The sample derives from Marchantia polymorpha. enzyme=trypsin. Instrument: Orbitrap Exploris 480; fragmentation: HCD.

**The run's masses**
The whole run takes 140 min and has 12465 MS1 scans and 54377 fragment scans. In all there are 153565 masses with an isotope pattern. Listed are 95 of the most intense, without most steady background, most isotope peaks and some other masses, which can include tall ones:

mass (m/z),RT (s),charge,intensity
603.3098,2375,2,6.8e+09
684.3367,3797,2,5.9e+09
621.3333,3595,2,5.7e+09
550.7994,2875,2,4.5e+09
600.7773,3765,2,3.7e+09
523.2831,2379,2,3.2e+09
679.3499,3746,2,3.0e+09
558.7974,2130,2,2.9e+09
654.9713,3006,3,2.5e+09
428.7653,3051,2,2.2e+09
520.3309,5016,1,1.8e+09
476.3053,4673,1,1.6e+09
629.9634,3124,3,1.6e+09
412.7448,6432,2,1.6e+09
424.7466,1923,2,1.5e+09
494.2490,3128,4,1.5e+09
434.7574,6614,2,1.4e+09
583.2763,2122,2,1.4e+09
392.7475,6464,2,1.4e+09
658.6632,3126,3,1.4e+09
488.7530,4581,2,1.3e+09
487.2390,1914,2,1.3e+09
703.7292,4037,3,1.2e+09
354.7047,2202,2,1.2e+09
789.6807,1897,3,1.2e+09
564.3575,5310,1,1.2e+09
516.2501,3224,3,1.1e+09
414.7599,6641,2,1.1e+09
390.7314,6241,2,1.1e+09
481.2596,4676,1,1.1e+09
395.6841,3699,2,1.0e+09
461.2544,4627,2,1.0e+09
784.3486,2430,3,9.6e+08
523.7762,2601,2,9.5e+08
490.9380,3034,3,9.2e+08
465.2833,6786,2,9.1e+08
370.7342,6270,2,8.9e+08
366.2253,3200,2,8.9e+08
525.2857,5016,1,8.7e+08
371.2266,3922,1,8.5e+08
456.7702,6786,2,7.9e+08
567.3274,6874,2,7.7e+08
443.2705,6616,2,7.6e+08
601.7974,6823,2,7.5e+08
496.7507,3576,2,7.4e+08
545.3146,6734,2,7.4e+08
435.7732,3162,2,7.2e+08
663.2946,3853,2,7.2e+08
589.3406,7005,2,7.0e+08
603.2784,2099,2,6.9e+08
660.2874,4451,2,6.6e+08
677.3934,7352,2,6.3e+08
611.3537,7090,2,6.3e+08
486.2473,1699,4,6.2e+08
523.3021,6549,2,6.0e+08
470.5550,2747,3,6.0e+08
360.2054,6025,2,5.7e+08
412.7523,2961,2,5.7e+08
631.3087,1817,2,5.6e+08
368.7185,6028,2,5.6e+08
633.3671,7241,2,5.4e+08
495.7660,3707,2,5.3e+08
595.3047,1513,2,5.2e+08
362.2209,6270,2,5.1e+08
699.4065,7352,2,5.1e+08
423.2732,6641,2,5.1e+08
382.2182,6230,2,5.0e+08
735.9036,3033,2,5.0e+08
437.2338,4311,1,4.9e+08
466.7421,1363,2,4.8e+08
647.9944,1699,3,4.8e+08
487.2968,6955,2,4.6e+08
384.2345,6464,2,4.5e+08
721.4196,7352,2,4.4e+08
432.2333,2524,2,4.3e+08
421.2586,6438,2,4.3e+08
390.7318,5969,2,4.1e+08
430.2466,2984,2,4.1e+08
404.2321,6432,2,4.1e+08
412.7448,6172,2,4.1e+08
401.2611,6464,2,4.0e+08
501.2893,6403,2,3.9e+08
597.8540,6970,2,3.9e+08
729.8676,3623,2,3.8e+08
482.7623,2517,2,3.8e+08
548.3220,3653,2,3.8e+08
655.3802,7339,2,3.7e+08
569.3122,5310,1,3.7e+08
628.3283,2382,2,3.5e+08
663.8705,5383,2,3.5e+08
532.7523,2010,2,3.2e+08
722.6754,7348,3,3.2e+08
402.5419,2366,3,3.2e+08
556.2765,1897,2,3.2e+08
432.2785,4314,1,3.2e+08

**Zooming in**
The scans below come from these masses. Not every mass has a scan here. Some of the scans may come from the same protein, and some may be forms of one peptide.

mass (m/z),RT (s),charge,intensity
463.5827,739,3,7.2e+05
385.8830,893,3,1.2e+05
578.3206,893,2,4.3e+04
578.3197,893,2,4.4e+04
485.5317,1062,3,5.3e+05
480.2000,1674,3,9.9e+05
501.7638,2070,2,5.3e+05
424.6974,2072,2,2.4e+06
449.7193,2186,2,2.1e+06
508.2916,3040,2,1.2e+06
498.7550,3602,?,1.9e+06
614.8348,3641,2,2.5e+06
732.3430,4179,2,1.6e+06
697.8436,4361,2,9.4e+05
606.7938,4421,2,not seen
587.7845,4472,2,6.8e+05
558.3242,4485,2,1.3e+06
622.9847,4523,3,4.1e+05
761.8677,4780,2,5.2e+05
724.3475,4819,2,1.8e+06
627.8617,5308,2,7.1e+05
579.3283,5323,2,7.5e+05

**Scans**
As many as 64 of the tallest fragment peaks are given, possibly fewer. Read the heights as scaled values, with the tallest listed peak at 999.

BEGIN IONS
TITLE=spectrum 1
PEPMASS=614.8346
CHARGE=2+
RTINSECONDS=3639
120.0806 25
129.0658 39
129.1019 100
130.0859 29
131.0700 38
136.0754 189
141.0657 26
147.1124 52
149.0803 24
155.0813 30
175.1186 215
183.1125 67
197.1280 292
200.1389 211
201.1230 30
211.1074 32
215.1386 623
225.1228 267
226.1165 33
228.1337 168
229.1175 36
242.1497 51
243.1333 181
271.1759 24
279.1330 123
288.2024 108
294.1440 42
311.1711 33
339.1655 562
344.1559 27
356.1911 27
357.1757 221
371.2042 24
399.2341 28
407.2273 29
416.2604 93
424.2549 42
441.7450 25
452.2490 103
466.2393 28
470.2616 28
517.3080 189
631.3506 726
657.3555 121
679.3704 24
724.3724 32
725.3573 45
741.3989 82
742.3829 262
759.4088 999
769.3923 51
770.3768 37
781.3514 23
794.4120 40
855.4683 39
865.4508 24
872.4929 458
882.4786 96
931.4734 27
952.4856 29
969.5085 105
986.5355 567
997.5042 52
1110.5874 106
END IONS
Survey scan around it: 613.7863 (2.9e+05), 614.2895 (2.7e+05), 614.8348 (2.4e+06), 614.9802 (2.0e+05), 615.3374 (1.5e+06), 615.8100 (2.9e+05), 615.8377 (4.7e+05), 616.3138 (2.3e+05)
Putative IDs:
1) ELNLQNTQLR [0.99]
Interpreted peaks: {"y6": 759.41, "y5": 631.35, "a2": 215.14, "y8": 986.54, "b3-H2O": 339.17, "y7": 872.49, "b2-H2O": 225.12, "y6-NH3": 742.38, "b3": 357.18, "y1": 175.12, "int(LN-CO)": 200.14, "y4": 517.31, "b2": 243.13, "int(LN)": 228.13, "y2": 288.20, "y8-NH3": 969.51, "b4-H2O": 452.25, "y3": 416.26, "y6-H2O": 741.40, "int(LQ)": 242.15, "y7-NH3": 855.47, "y3-NH3": 399.23, "b4": 470.26, "int(QNT)": 344.16, "int(NLQ)": 356.19, "y2-NH3": 271.18, "y6-H2O^2+": 371.20}

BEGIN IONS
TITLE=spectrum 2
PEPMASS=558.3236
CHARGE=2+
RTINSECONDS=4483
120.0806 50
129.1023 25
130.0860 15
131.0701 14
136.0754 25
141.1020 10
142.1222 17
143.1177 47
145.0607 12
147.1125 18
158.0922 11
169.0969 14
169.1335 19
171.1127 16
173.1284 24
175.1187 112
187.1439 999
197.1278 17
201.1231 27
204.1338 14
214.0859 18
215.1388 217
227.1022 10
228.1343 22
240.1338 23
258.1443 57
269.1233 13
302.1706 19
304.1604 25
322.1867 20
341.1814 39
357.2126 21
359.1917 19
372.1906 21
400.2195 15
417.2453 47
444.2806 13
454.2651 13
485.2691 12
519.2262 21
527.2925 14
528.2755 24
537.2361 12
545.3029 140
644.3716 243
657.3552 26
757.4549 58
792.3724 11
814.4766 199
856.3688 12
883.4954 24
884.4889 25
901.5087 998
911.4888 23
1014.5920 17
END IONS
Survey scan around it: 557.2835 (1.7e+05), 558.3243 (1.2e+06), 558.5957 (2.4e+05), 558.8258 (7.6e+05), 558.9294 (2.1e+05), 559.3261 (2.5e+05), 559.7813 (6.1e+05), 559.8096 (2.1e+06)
Putative IDs:
1) TLSGLVQLER [0.99]
Interpreted peaks: {"a2": 187.14, "y8": 901.51, "y5": 644.37, "b2": 215.14, "y7": 814.48, "y4": 545.30, "y1": 175.12, "y6": 757.45, "int(LSG)": 258.14, "y3": 417.25, "int(GL-CO)": 143.12, "b4-H2O": 341.18, "int(LS)": 201.12, "y2": 304.16, "y8-NH3": 884.49, "y8-H2O": 883.50, "int(LS-CO)": 173.13, "y4-NH3": 528.28, "int(LSG-H2O)": 240.13, "int(VQ)": 228.13, "int(SGLV)": 357.21, "b3": 302.17, "b4": 359.19, "b2-H2O": 197.13, "y9": 1014.59, "int(GL)": 171.11, "y3-NH3": 400.22, "y4-H2O": 527.29, "b5-H2O": 454.27, "int(SG)": 145.06, "y1-NH3": 158.09}

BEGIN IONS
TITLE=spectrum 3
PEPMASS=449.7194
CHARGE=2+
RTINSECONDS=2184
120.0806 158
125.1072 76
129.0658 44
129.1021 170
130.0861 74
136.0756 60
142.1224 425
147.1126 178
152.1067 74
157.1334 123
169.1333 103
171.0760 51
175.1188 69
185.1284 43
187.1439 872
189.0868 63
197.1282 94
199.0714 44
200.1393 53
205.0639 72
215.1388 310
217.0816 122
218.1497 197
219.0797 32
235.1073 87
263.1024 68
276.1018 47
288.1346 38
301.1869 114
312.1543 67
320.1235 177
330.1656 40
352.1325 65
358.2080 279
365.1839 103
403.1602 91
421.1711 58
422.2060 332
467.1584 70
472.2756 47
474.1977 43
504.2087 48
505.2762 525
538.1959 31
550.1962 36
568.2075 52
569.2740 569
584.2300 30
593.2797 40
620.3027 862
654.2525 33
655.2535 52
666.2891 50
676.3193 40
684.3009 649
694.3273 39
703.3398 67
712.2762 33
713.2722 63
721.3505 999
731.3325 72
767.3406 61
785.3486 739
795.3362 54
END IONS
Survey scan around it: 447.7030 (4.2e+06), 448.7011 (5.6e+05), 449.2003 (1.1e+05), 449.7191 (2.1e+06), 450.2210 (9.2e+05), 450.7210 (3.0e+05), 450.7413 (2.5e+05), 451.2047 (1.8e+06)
Putative IDs:
1) ITDFGM(ox)AK [0.99]
Interpreted peaks: {"y7-CH4SO": 721.35, "a2": 187.14, "y6-CH4SO": 620.30, "y7": 785.35, "y6": 684.30, "y5": 569.27, "y5-CH4SO": 505.28, "y4": 422.21, "b2": 215.14, "y4-CH4SO": 358.21, "y2": 218.15, "y1": 147.11, "int(DFG)": 320.12, "y1-H2O": 129.10, "immonium F": 120.08, "int(TD)": 217.08, "y3-CH4SO": 301.19, "y3": 365.18, "b2-H2O": 197.13, "int(DF-CO)": 235.11, "y1-NH3": 130.09, "int(GM(ox))": 205.06, "int(DFGM(ox))": 467.16, "int(DF)": 263.10, "b3-H2O": 312.15, "int(FGM(ox))": 352.13, "int(TD-CO)": 189.09, "y7-H2O": 767.34, "int(TDFG)": 421.17, "y2-H2O": 200.14, "y6-H2O": 666.29, "int(GM(ox)A)": 276.10, "int(TD-H2O)": 199.07, "b3": 330.17, "int(M(ox)A)": 219.08}

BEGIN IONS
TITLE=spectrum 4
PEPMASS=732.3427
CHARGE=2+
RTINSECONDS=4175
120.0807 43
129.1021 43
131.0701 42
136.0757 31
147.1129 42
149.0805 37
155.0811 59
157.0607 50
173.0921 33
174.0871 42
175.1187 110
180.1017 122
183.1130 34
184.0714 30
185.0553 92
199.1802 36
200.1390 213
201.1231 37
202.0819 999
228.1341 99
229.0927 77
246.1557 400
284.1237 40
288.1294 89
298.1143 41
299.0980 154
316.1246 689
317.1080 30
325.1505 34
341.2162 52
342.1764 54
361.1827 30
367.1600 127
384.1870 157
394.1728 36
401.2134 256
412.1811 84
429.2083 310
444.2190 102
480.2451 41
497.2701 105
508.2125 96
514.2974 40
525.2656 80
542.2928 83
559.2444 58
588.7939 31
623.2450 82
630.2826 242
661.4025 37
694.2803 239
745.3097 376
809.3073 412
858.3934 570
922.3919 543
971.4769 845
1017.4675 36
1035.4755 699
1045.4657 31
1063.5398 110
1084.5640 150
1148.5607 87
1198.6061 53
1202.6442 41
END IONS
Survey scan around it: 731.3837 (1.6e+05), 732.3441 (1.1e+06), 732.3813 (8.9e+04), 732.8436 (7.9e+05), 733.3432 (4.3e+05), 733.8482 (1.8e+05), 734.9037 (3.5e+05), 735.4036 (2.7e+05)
Putative IDs:
1) SNNILLDADM(ox)DAR [0.99]
Interpreted peaks: {"b2": 202.08, "y9-CH4SO": 971.48, "y9": 1035.48, "b3": 316.12, "y8-CH4SO": 858.39, "y8": 922.39, "y7": 809.31, "y2": 246.16, "y7-CH4SO": 745.31, "b4": 429.21, "a4": 401.21, "y6-CH4SO": 630.28, "y6": 694.28, "int(NI-CO)": 200.14, "b3-NH3": 299.10, "y10-CH4SO": 1084.56, "y1": 175.12, "y4-CH4SO": 444.22, "int(NI)": 228.13, "y4": 508.21, "b2-NH3": 185.06, "a3": 288.13, "y10": 1148.56, "b4-NH3": 412.18, "b5": 542.29, "y5": 623.25, "b5-NH3": 525.27, "int(NN)": 229.09, "y5-CH4SO": 559.24, "int(NNI)": 342.18, "y11-CH4SO": 1198.61, "int(NIL)": 341.22, "a2": 174.09, "b3-H2O": 298.11, "a5": 514.30, "y9-H2O": 1017.47, "b2-H2O": 184.07, "y3": 361.18}

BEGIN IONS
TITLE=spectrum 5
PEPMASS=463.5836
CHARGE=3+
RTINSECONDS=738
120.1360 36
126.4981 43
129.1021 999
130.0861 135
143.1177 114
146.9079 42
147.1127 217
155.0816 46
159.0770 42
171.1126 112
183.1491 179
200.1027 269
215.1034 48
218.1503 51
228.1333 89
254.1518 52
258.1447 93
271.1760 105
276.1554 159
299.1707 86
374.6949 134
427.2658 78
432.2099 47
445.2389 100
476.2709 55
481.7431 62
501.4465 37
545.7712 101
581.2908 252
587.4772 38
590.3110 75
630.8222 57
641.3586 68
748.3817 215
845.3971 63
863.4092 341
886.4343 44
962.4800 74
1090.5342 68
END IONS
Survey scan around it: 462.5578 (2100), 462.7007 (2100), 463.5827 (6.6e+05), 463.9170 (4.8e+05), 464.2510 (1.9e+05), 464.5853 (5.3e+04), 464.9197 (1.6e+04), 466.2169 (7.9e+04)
Putative IDs:
1) KVAQLEEDVMVK [0.70]
Interpreted peaks: {"y1-H2O": 129.10, "y10^2+": 581.29, "y1": 147.11, "y1-NH3": 130.09, "y9^2+": 545.77, "int(VAQ)": 299.17, "b4": 427.27, "y8": 962.48, "y9": 1090.53, "y8^2+": 481.74, "y11^2+": 630.82}

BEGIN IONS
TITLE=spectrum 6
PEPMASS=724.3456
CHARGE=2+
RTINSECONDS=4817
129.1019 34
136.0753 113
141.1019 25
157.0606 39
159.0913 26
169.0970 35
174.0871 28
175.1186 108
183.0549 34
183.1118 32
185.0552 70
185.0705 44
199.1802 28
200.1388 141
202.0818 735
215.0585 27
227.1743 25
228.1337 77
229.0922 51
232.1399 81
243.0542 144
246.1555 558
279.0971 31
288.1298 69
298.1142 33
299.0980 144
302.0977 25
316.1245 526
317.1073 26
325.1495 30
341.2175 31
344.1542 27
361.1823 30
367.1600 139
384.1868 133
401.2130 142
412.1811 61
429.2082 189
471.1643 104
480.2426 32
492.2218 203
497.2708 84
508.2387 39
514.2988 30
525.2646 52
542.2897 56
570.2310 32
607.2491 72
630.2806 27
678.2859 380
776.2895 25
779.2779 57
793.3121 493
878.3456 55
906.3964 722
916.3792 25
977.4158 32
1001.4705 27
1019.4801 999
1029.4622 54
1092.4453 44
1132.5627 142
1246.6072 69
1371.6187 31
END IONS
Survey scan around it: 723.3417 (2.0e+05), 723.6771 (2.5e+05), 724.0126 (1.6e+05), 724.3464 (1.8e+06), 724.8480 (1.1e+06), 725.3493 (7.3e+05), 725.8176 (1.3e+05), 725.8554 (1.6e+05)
Relative to scan 4, the neutral mass is about 15.99 Da lighter. The peaks in common include scan 4's b2, b3, b4, b5, y1, y2 and y3. Shifted by that mass: that scan's y4 to 492.22, y5 to 607.25, y6 to 678.29, y7 to 793.31, y8 to 906.40.
Putative IDs:
1) SNNILLDADMDAR [0.99]
Interpreted peaks: {"y9": 1019.48, "b2": 202.08, "y8": 906.40, "y2": 246.16, "b3": 316.12, "y7": 793.31, "y6": 678.29, "y4": 492.22, "b4": 429.21, "b3-NH3": 299.10, "a4": 401.21, "y10": 1132.56, "int(NI-CO)": 200.14, "y1": 175.12, "int(NI)": 228.13, "y5": 607.25, "b2-NH3": 185.06, "a3": 288.13, "y11": 1246.61, "b4-NH3": 412.18, "b5": 542.29, "b5-NH3": 525.26, "int(NN)": 229.09, "b3-H2O": 298.11, "int(NIL)": 341.22, "a5": 514.30, "y3": 361.18, "int(IL-CO)": 199.18, "a2": 174.09, "y3-NH3": 344.15, "y9-H2O": 1001.47, "int(DAD)": 302.10, "int(IL)": 227.17, "y7-NH3": 776.29}

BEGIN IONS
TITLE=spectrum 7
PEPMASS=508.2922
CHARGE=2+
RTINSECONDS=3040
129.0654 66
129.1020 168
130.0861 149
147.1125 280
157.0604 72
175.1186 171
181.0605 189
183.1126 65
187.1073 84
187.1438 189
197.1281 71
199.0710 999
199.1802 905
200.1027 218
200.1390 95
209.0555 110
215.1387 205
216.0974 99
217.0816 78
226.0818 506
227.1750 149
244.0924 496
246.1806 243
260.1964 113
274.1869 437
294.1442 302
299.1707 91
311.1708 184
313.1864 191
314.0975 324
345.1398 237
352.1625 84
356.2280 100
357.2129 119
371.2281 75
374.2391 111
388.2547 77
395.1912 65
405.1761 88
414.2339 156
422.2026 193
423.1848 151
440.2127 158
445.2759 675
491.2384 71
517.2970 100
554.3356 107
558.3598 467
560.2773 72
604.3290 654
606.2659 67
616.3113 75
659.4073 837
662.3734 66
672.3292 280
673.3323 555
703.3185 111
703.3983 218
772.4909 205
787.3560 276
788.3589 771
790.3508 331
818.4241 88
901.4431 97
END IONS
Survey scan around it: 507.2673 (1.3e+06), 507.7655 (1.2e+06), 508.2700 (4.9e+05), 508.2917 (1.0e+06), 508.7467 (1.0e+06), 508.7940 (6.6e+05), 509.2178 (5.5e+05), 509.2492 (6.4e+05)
Putative IDs:
1) ENITIAQVK [0.99]
Interpreted peaks: {"y6": 659.41, "y4": 445.28, "b2-H2O": 226.08, "b2": 244.09, "y5": 558.36, "y1": 147.11, "y2": 246.18, "y7": 772.49, "int(IAQ)": 313.19, "y1-H2O": 129.10, "b4-H2O": 440.21, "int(TIAQ)": 414.23, "y1-NH3": 130.09, "y3-NH3": 357.21, "y3": 374.24, "y3-H2O": 356.23, "a2": 216.10, "int(AQV)": 299.17}

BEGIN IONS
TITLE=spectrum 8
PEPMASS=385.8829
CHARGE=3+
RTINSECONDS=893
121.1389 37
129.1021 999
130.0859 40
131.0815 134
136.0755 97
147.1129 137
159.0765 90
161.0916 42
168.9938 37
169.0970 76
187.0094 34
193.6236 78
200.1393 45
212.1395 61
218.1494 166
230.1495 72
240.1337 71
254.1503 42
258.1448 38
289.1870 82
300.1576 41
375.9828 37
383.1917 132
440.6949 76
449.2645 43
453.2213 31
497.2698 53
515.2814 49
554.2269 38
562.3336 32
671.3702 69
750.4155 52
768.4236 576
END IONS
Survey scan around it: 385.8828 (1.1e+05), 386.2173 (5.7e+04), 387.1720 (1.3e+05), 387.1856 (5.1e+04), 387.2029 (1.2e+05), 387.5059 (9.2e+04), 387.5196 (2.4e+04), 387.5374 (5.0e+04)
Putative IDs:
1) ASTKPGVEPAAK [0.99]
Interpreted peaks: {"y1-H2O": 129.10, "y8": 768.42, "y2": 218.15, "y1": 147.11, "a2": 131.08, "int(PGVE)": 383.19, "b2": 159.08, "y3": 289.19, "y4^2+": 193.62, "int(PA)": 169.10, "int(TK)": 230.15, "int(PAA)": 240.13, "y7": 671.37, "int(TK-H2O)": 212.14, "y5-H2O": 497.27, "y8-H2O": 750.42, "y5": 515.28, "y2-H2O": 200.14, "int(PGV)": 254.15, "y1-NH3": 130.09, "y5^2+": 258.14}

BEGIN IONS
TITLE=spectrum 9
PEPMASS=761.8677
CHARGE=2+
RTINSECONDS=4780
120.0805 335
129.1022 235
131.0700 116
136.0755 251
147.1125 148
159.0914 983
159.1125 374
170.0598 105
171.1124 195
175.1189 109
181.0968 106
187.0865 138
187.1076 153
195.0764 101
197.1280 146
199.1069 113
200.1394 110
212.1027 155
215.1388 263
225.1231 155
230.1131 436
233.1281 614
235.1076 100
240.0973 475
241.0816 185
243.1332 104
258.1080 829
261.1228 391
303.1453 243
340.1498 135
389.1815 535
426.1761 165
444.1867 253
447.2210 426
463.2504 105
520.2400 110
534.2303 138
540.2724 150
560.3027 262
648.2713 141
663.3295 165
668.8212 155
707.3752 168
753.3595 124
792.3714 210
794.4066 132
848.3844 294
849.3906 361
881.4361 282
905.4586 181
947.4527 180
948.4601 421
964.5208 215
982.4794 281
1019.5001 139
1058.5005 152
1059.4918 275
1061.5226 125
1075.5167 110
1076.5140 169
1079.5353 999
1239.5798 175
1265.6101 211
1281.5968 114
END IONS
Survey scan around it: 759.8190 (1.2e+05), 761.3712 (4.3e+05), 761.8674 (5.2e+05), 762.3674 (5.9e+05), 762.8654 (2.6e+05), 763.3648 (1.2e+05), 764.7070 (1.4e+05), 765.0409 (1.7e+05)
Putative IDs:
1) QEWPTSSFIGNEK [0.90]
Interpreted peaks: {"y10": 1079.54, "immonium W": 159.09, "b2": 258.11, "b2-H2O": 240.10, "a2": 230.11, "y4": 447.22, "immonium F": 120.08, "y8": 881.44, "y9": 982.48, "y5": 560.30, "b3": 444.19, "y1-H2O": 129.10, "y11": 1265.61, "int(IG)": 171.11, "b2-NH3": 241.08, "b9": 1076.51, "y6": 707.38, "b3-H2O": 426.18, "b9-H2O": 1058.50, "y10^2+": 540.27, "y1": 147.11, "y7": 794.41, "y10-H2O": 1061.52, "int(PT)": 199.11, "int(PTSSF)": 520.24, "int(PT-H2O)": 181.10, "int(SF)": 235.11}

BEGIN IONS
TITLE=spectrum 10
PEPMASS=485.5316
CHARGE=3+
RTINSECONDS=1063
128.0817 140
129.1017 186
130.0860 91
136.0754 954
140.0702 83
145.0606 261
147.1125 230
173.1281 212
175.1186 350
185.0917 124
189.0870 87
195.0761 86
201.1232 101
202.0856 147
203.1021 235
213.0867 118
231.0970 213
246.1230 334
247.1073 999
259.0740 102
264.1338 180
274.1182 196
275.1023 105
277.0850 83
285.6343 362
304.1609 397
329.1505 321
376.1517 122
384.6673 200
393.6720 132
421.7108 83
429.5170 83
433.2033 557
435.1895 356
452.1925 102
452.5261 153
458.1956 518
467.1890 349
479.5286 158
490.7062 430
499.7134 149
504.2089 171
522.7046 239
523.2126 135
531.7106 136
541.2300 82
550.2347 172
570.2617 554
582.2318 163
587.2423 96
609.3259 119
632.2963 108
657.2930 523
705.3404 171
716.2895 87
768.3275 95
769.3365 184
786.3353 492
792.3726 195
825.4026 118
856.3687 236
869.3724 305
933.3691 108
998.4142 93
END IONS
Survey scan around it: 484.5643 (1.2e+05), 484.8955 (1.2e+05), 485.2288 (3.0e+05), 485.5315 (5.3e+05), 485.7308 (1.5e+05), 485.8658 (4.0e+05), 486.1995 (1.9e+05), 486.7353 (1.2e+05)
Putative IDs:
1) QYTEM(ox)ESHEER [0.99]
Interpreted peaks: {"immonium Y": 136.08, "y3": 433.20, "y4": 570.26, "y5": 657.29, "y6": 786.34, "y2": 304.16, "y4^2+": 285.63, "y7-CH4SO^2+": 435.19, "y1": 175.12, "y7^2+": 467.19, "y5^2+": 329.15, "y7-CH4SO": 869.37, "y8-H2O^2+": 522.70, "int(TE-CO)": 203.10, "int(TE)": 231.10, "y6-H2O^2+": 384.67, "b2-H2O": 274.12, "a2": 264.13, "y9-CH4SO^2+": 550.23, "b4-H2O": 504.21, "y9^2+": 582.23, "p-H2O^3+": 479.53, "y8-CH4SO^2+": 499.71, "y8^2+": 531.71, "y6^2+": 393.67, "b3-NH3": 376.15, "int(TE-H2O)": 213.09, "y7": 933.37, "b2-NH3": 275.10, "int(EM(ox)-H2O)": 259.07, "y6-H2O": 768.33, "y8-CH4SO": 998.41, "int(EM(ox))": 277.09}

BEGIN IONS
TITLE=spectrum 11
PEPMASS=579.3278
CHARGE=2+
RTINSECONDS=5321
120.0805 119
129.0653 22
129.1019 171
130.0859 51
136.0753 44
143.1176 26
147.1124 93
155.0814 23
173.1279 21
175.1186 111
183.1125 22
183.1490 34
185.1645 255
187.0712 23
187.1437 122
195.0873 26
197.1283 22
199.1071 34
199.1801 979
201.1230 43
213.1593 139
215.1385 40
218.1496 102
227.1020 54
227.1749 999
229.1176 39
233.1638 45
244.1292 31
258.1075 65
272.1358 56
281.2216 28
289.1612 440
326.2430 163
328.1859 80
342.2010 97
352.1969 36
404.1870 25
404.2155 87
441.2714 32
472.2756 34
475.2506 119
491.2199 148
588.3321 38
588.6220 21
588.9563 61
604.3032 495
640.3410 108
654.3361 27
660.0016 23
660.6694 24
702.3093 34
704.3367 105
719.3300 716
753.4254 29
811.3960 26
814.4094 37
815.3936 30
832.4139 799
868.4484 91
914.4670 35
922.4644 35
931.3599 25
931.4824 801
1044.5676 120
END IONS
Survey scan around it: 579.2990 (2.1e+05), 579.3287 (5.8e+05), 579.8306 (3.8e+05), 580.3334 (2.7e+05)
Putative IDs:
1) LLVLDLSDNR [0.99]
Interpreted peaks: {"b2": 227.17, "a2": 199.18, "y8": 931.48, "y7": 832.41, "y6": 719.33, "y5": 604.30, "y2": 289.16, "int(LV-CO)": 185.16, "b3": 326.24, "y4": 491.22, "int(LV)": 213.16, "y9": 1044.57, "y1": 175.12, "int(LDL)": 342.20, "int(VLD)": 328.19, "y2-NH3": 272.14, "int(LS)": 201.12, "int(LD)": 229.12, "y7-H2O": 814.41, "y6-NH3": 702.31, "int(LVLD)": 441.27, "y7-NH3": 815.39, "y3": 404.19, "int(LS-H2O)": 183.11, "int(LS-CO)": 173.13}
Likely interfering peptide: TLHGLDKPGTSAEAENLKDVPELAGEAK, charge 5, m/z 578.90; its peaks: y1 147.11, b2 215.14, y2 218.15, b3 352.20, y4 404.22, y5 475.25, y6 588.33

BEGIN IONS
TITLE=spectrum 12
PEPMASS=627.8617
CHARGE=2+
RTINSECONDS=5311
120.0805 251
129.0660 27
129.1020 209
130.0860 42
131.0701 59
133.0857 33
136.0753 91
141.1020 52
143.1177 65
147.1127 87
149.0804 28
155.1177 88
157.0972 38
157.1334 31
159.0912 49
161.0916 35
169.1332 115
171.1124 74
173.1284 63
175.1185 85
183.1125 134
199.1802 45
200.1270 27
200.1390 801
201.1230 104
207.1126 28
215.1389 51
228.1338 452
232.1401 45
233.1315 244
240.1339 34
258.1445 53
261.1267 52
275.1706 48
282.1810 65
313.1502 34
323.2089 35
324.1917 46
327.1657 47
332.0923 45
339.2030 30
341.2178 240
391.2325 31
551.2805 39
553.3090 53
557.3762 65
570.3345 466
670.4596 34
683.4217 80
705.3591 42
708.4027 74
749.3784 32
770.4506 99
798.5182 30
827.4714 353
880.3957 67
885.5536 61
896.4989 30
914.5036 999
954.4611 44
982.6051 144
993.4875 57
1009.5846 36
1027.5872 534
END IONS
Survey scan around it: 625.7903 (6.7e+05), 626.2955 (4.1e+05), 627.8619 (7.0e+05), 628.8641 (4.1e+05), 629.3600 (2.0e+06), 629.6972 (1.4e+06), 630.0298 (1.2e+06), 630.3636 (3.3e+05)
Putative IDs:
1) NLLSGSLPAGLGR [0.99]
Interpreted peaks: {"y10": 914.50, "a2": 200.14, "y11": 1027.59, "y6": 570.33, "b2": 228.13, "y9": 827.47, "b3": 341.22, "int(LS-H2O)": 183.11, "int(LS)": 201.12, "y8": 770.45, "y1": 175.12, "y7": 683.42, "int(GL)": 171.11, "int(LPA)": 282.18, "int(GL-CO)": 143.12, "int(LS-CO)": 173.13, "int(LSG)": 258.14, "y6-NH3": 553.31, "b3-NH3": 324.19, "y2": 232.14, "y11-H2O": 1009.58, "b3-H2O": 323.21, "int(LSG-H2O)": 240.13, "y10-H2O": 896.50, "int(LPAG)": 339.20, "int(AG)": 129.07}

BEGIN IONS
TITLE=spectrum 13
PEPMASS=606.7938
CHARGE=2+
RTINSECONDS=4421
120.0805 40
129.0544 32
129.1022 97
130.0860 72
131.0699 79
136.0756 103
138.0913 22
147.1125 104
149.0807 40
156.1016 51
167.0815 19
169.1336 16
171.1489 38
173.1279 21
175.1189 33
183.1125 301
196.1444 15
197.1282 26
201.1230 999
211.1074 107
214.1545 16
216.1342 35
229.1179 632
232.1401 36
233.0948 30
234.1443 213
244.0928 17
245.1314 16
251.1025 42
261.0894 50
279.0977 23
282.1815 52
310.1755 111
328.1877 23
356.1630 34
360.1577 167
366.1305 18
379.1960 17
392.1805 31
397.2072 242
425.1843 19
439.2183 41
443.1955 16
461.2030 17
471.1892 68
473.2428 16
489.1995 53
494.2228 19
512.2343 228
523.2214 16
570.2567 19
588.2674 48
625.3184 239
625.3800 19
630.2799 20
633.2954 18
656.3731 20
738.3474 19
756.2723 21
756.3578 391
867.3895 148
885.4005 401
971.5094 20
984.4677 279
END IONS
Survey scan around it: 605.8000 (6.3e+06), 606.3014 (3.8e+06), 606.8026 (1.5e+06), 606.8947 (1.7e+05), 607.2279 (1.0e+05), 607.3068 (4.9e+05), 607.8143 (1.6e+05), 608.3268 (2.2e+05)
Putative IDs:
1) EVVEMLDYSK [0.99]
Interpreted peaks: {"a2": 201.12, "b2": 229.12, "y7": 885.40, "y6": 756.36, "y8": 984.47, "y3": 397.21, "y5": 625.32, "y4": 512.23, "y2": 234.14, "int(VEM)": 360.16, "y7-H2O": 867.39, "b3-H2O": 310.18, "b2-H2O": 211.11, "y1": 147.11, "immonium Y": 136.08, "y1-H2O": 129.10, "y1-NH3": 130.09, "int(EMLD)": 489.20, "int(EM)": 261.09, "b5": 588.27, "int(YS)": 251.10, "b4-H2O": 439.22, "y2-H2O": 216.13, "int(LDY)": 392.18, "int(EM-CO)": 233.09, "b3": 328.19, "int(DY)": 279.10, "y6-H2O": 738.35, "y4-H2O": 494.22, "b5-H2O": 570.26, "int(DYS)": 366.13, "y3-H2O": 379.20, "int(VEML)": 473.24, "int(MLDY)": 523.22, "int(ML)": 245.13}

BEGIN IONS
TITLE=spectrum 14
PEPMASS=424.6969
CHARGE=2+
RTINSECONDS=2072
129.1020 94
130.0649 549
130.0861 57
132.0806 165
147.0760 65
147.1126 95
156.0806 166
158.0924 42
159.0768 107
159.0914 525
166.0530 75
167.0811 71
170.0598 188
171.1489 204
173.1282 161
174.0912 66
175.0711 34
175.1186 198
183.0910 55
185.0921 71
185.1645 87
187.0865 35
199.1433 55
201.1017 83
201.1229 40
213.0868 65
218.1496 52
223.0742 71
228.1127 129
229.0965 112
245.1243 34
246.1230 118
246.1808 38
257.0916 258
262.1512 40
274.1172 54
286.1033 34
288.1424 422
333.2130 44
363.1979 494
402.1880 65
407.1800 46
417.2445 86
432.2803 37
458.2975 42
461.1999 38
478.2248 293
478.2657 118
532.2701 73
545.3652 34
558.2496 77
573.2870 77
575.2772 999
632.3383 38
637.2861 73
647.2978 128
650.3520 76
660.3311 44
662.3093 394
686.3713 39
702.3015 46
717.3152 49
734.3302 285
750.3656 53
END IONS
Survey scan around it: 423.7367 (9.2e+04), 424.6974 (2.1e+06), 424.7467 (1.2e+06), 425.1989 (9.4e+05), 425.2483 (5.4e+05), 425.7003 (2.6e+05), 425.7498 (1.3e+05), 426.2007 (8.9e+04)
Putative IDs:
1) WSPSTDR [0.75]
Interpreted peaks: {"y5": 575.28, "immonium W": 159.09, "y5^2+": 288.14, "y6": 662.31, "y4": 478.22, "y1": 175.12, "a2": 246.12, "y5-NH3": 558.25, "b2": 274.12, "y1-NH3": 158.09, "y4-NH3": 461.20}

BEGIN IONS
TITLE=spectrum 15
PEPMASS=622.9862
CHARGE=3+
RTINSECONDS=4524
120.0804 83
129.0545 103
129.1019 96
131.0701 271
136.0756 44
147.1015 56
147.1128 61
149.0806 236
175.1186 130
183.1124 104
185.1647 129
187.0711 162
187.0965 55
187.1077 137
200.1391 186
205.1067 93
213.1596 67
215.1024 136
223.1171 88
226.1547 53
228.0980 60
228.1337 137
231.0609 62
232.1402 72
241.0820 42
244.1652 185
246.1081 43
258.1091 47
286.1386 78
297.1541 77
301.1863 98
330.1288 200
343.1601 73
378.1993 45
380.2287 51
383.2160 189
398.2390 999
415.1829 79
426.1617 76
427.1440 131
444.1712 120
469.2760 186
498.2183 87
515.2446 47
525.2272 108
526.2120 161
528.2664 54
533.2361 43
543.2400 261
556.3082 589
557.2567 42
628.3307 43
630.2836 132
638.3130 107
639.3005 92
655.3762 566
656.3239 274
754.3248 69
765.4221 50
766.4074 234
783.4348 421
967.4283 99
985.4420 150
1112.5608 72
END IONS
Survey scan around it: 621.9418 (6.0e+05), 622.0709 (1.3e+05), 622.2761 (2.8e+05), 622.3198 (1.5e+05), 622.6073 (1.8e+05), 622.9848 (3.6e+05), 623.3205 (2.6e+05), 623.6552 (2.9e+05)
Putative IDs:
1) QEGEVIVDDVQVSAPGPK [0.99]
Interpreted peaks: {"y4": 398.24, "y6": 556.31, "y7": 655.38, "y8": 783.43, "b6": 656.32, "b5": 543.24, "y8-NH3": 766.41, "int(VDD)": 330.13, "y8-H2O^2+": 383.22, "int(VQ-CO)": 200.14, "y5": 469.28, "y2": 244.17, "int(EG)": 187.07, "b5-NH3": 526.21, "b9": 985.44, "int(VS)": 187.11, "int(VQ)": 228.13, "int(VD)": 215.10, "b4-NH3": 427.14, "int(VI-CO)": 185.16, "b4": 444.17, "b5-H2O": 525.23, "b6-H2O": 638.31, "b9-H2O": 967.43, "y3": 301.19, "y1-H2O": 129.10, "b6-NH3": 639.30, "int(EGEV)": 415.18, "int(GEV)": 286.14, "b4-H2O": 426.16, "int(DVQ)": 343.16, "y11": 1112.56, "int(VI)": 213.16, "int(DD)": 231.06, "y1": 147.11, "y2-H2O": 226.15, "y4-H2O": 380.23, "y8-H2O": 765.42, "a5": 515.24, "b2": 258.11, "a6": 628.33, "b2-NH3": 241.08}

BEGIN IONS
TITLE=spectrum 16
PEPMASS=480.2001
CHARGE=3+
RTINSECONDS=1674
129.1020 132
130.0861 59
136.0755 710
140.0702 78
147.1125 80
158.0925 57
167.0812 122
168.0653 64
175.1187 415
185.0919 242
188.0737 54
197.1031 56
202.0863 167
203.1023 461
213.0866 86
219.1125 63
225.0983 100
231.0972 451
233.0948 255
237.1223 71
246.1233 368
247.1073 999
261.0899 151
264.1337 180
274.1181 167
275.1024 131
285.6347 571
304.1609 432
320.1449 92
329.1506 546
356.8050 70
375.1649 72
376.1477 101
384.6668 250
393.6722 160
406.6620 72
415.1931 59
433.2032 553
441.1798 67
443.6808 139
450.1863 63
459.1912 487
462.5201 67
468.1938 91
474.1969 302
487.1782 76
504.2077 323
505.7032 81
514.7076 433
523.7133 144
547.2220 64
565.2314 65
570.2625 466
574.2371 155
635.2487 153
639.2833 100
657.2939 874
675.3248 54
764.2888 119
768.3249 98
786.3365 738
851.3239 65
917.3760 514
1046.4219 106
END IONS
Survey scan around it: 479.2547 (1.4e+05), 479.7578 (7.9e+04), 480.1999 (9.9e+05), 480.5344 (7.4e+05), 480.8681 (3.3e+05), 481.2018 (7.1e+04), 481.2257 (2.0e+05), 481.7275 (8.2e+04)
Relative to scan 10, the neutral mass is about 15.99 Da lighter. Recurring here: scan 10's y2, y3, y4, y4^2+, y5, y5^2+, y6 and y6^2+. Shifted by that mass, divided by the ion's charge: that scan's y7 to 917.38, y7^2+ to 459.19, y8^2+ to 523.71, y9^2+ to 574.24.
Putative IDs:
1) QYTEMESHEER [0.99]
Interpreted peaks: {"y5": 657.29, "y6": 786.34, "immonium Y": 136.08, "y4^2+": 285.63, "y3": 433.20, "y5^2+": 329.15, "y7": 917.38, "y7^2+": 459.19, "y4": 570.26, "int(TE-CO)": 203.10, "int(TE)": 231.10, "y8-H2O^2+": 514.71, "y2": 304.16, "y1": 175.12, "b4-H2O": 504.21, "p-H2O^3+": 474.20, "int(EM-CO)": 233.09, "y6-H2O^2+": 384.67, "a2": 264.13, "b2-H2O": 274.12, "y6^2+": 393.67, "y9^2+": 574.24, "b5-H2O": 635.25, "int(EM)": 261.09, "y8^2+": 523.71, "b2-NH3": 275.10, "b6-H2O": 764.29, "y8": 1046.42, "b3-NH3": 376.15, "int(SH)": 225.10, "y5-H2O": 639.28, "y6-H2O": 768.32, "y5-H2O^2+": 320.14, "int(TE-H2O)": 213.09, "b3-H2O": 375.16, "y9-H2O^2+": 565.23, "b7-H2O": 851.32, "y7-H2O^2+": 450.19, "y3-H2O": 415.19, "y1-NH3": 158.09, "int(SH-CO)": 197.10}

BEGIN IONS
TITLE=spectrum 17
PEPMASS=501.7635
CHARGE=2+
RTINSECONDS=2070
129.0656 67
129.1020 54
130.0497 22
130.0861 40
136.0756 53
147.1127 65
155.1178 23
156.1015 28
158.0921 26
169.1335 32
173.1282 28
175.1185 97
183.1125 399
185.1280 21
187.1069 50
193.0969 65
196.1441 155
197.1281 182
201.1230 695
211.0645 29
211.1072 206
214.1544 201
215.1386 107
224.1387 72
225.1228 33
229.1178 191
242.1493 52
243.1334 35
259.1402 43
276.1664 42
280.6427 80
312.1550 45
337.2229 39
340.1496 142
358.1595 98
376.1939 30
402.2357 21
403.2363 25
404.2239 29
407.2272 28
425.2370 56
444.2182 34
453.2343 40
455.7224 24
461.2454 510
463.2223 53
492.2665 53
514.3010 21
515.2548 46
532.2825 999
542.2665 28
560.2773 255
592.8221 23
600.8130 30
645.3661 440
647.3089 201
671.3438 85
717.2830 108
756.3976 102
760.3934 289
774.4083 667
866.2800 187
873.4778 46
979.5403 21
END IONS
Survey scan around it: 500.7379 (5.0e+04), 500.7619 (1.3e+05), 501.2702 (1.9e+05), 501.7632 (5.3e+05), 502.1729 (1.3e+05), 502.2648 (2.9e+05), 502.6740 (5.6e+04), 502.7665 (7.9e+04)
Putative IDs:
1) EVEIAGQTR [0.99]
Interpreted peaks: {"y5": 532.28, "a2": 201.12, "y7": 774.41, "y4": 461.25, "y6": 645.37, "b2-H2O": 211.11, "b2": 229.12, "b3-H2O": 340.15, "int(EI-CO)": 215.14, "y7-H2O": 756.40, "b3": 358.16, "y1": 175.12, "int(AG)": 129.07, "int(IAG)": 242.15, "y5-NH3": 515.25, "y8": 873.48, "y2-NH3": 259.14, "y2": 276.17, "b4-H2O": 453.23, "int(EI)": 243.13, "y4-NH3": 444.22, "int(EI-H2O)": 225.12, "y3": 404.22, "y1-NH3": 158.09, "int(IA)": 185.13}

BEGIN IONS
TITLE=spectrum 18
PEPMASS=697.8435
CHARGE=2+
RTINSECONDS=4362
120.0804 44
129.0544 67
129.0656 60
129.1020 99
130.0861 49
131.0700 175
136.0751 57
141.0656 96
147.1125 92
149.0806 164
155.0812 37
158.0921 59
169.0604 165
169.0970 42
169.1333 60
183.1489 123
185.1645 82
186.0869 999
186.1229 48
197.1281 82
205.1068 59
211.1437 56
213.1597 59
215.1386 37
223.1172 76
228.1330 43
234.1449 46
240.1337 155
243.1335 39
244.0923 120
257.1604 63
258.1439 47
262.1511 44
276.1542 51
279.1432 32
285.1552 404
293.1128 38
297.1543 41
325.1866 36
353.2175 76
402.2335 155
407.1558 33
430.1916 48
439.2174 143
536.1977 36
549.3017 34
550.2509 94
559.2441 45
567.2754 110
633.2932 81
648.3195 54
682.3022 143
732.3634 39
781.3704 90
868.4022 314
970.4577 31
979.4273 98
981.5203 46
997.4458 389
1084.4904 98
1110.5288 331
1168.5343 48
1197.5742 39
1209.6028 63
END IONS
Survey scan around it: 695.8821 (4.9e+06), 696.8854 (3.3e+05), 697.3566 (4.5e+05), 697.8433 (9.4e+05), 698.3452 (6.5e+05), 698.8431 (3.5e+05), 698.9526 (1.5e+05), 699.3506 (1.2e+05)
Putative IDs:
1) ANVLESVDQYEK [0.99]
Interpreted peaks: {"b2": 186.09, "b3": 285.16, "y8": 997.45, "y9": 1110.53, "y7": 868.40, "b2-NH3": 169.06, "y3": 439.22, "y5": 682.30, "int(DQ)": 244.09, "y4": 567.28, "y1-H2O": 129.10, "y8-H2O": 979.43, "y4-NH3": 550.25, "y1": 147.11, "y6": 781.37, "int(VL-CO)": 185.16, "a3": 257.16, "y10": 1209.60, "a2": 158.09, "int(VL)": 213.16, "immonium Y": 136.08, "y2": 276.15, "y1-NH3": 130.09, "int(SVDQ)": 430.19, "y2-H2O": 258.14, "int(LE)": 243.13, "int(YE)": 293.11, "int(LE-CO)": 215.14, "int(DQYE)": 536.20, "int(DQY)": 407.16}

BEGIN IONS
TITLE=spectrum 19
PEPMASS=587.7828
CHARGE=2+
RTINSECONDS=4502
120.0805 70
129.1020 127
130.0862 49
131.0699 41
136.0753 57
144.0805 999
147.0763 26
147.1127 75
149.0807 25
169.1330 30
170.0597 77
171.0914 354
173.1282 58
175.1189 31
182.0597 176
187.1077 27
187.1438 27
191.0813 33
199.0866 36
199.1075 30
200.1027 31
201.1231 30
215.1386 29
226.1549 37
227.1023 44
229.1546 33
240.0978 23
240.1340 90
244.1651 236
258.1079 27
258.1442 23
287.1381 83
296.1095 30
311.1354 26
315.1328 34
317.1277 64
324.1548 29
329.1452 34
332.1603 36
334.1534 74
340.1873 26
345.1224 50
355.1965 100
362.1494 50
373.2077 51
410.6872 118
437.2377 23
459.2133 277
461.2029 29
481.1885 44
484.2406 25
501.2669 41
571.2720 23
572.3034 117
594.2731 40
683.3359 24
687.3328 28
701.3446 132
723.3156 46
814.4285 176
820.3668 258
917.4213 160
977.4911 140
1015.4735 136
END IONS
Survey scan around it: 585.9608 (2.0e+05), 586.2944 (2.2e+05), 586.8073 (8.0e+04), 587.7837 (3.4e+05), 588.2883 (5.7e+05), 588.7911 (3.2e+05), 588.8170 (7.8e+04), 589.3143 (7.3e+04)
Putative IDs:
1) GSLPPELANC(mmts)K [0.99]
Interpreted peaks: {"y8^2+": 459.21, "y7": 820.37, "y8": 917.42, "y1-H2O": 129.10, "y7^2+": 410.69, "b4": 355.20, "b3-H2O": 240.13, "y1": 147.11, "y1-NH3": 130.09, "y6": 723.32, "y4": 481.19, "y5": 594.27, "y2": 296.11, "int(PPE)": 324.15, "int(PEL)": 340.19, "int(LPPE)": 437.24, "b3": 258.14}

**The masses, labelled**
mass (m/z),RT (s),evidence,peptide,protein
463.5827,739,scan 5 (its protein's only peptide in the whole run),KVAQLEEDVMVK (uncertain),"Uncharacterized protein (A0A176VCS7), if the peptide is right (rests on one peptide)"
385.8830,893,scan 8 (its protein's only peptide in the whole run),ASTKPGVEPAAK,MBD domain-containing protein (A0A176WK12) (rests on one peptide)
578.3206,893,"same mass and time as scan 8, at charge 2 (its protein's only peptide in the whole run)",ASTKPGVEPAAK,MBD domain-containing protein (A0A176WK12) (rests on one peptide)
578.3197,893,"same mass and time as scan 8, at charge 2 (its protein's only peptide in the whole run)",ASTKPGVEPAAK,MBD domain-containing protein (A0A176WK12) (rests on one peptide)
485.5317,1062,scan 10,QYTEM(ox)ESHEER,Coatomer subunit delta (A0A176VDM9)
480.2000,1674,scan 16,QYTEMESHEER,Coatomer subunit delta (A0A176VDM9)
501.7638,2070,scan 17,EVEIAGQTR,Protein kinase domain-containing protein (A0AAF6ARW1)
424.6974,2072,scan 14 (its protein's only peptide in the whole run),WSPSTDR (uncertain),"Bifunctional inhibitor/plant lipid transfer protein/seed storage helical domain-containing protein (A0A176W576), if the peptide is right (rests on one peptide)"
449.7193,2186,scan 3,ITDFGM(ox)AK,Protein kinase domain-containing protein (A0AAF6ARW1)
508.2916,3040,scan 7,ENITIAQVK,Coatomer subunit delta (A0A176VDM9)
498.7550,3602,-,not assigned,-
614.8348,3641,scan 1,ELNLQNTQLR,Protein kinase domain-containing protein (A0AAF6ARW1)
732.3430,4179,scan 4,SNNILLDADM(ox)DAR,Protein kinase domain-containing protein (A0AAF6ARW1)
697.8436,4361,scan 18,ANVLESVDQYEK,Methyltransferase (A0A176WLD1)
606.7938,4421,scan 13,EVVEMLDYSK,Protein kinase domain-containing protein (A0AAF6ARW1)
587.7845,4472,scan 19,GSLPPELANC(mmts)K,Protein kinase domain-containing protein (A0AAF6ARW1)
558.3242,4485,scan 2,TLSGLVQLER,Protein kinase domain-containing protein (A0AAF6ARW1)
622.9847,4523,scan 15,QEGEVIVDDVQVSAPGPK,Coatomer subunit delta (A0A176VDM9)
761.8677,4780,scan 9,QEWPTSSFIGNEK,Protein kinase domain-containing protein (A0AAF6ARW1)
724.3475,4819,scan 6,SNNILLDADMDAR,Protein kinase domain-containing protein (A0AAF6ARW1)
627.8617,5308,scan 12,NLLSGSLPAGLGR,Protein kinase domain-containing protein (A0AAF6ARW1)
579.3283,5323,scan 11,LLVLDLSDNR,Protein kinase domain-containing protein (A0AAF6ARW1)

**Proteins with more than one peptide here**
- Scans 1, 2, 3, 4, 6, 9, 11, 12, 13, 17 and 19: 10 peptides of Protein kinase domain-containing protein (Mp_1g19400, A0AAF6ARW1). These scans cover residues 218-227, 393-405, 434-443, 470-480, 500-509, 622-634, 785-793, 883-903 and 1028-1037 of its 1066 residues.
- Scans 7, 10, 15 and 16: 3 peptides of Coatomer subunit delta (AXG93_3810s1120, A0A176VDM9). These scans cover residues 249-268 and 388-405 of its 665 residues.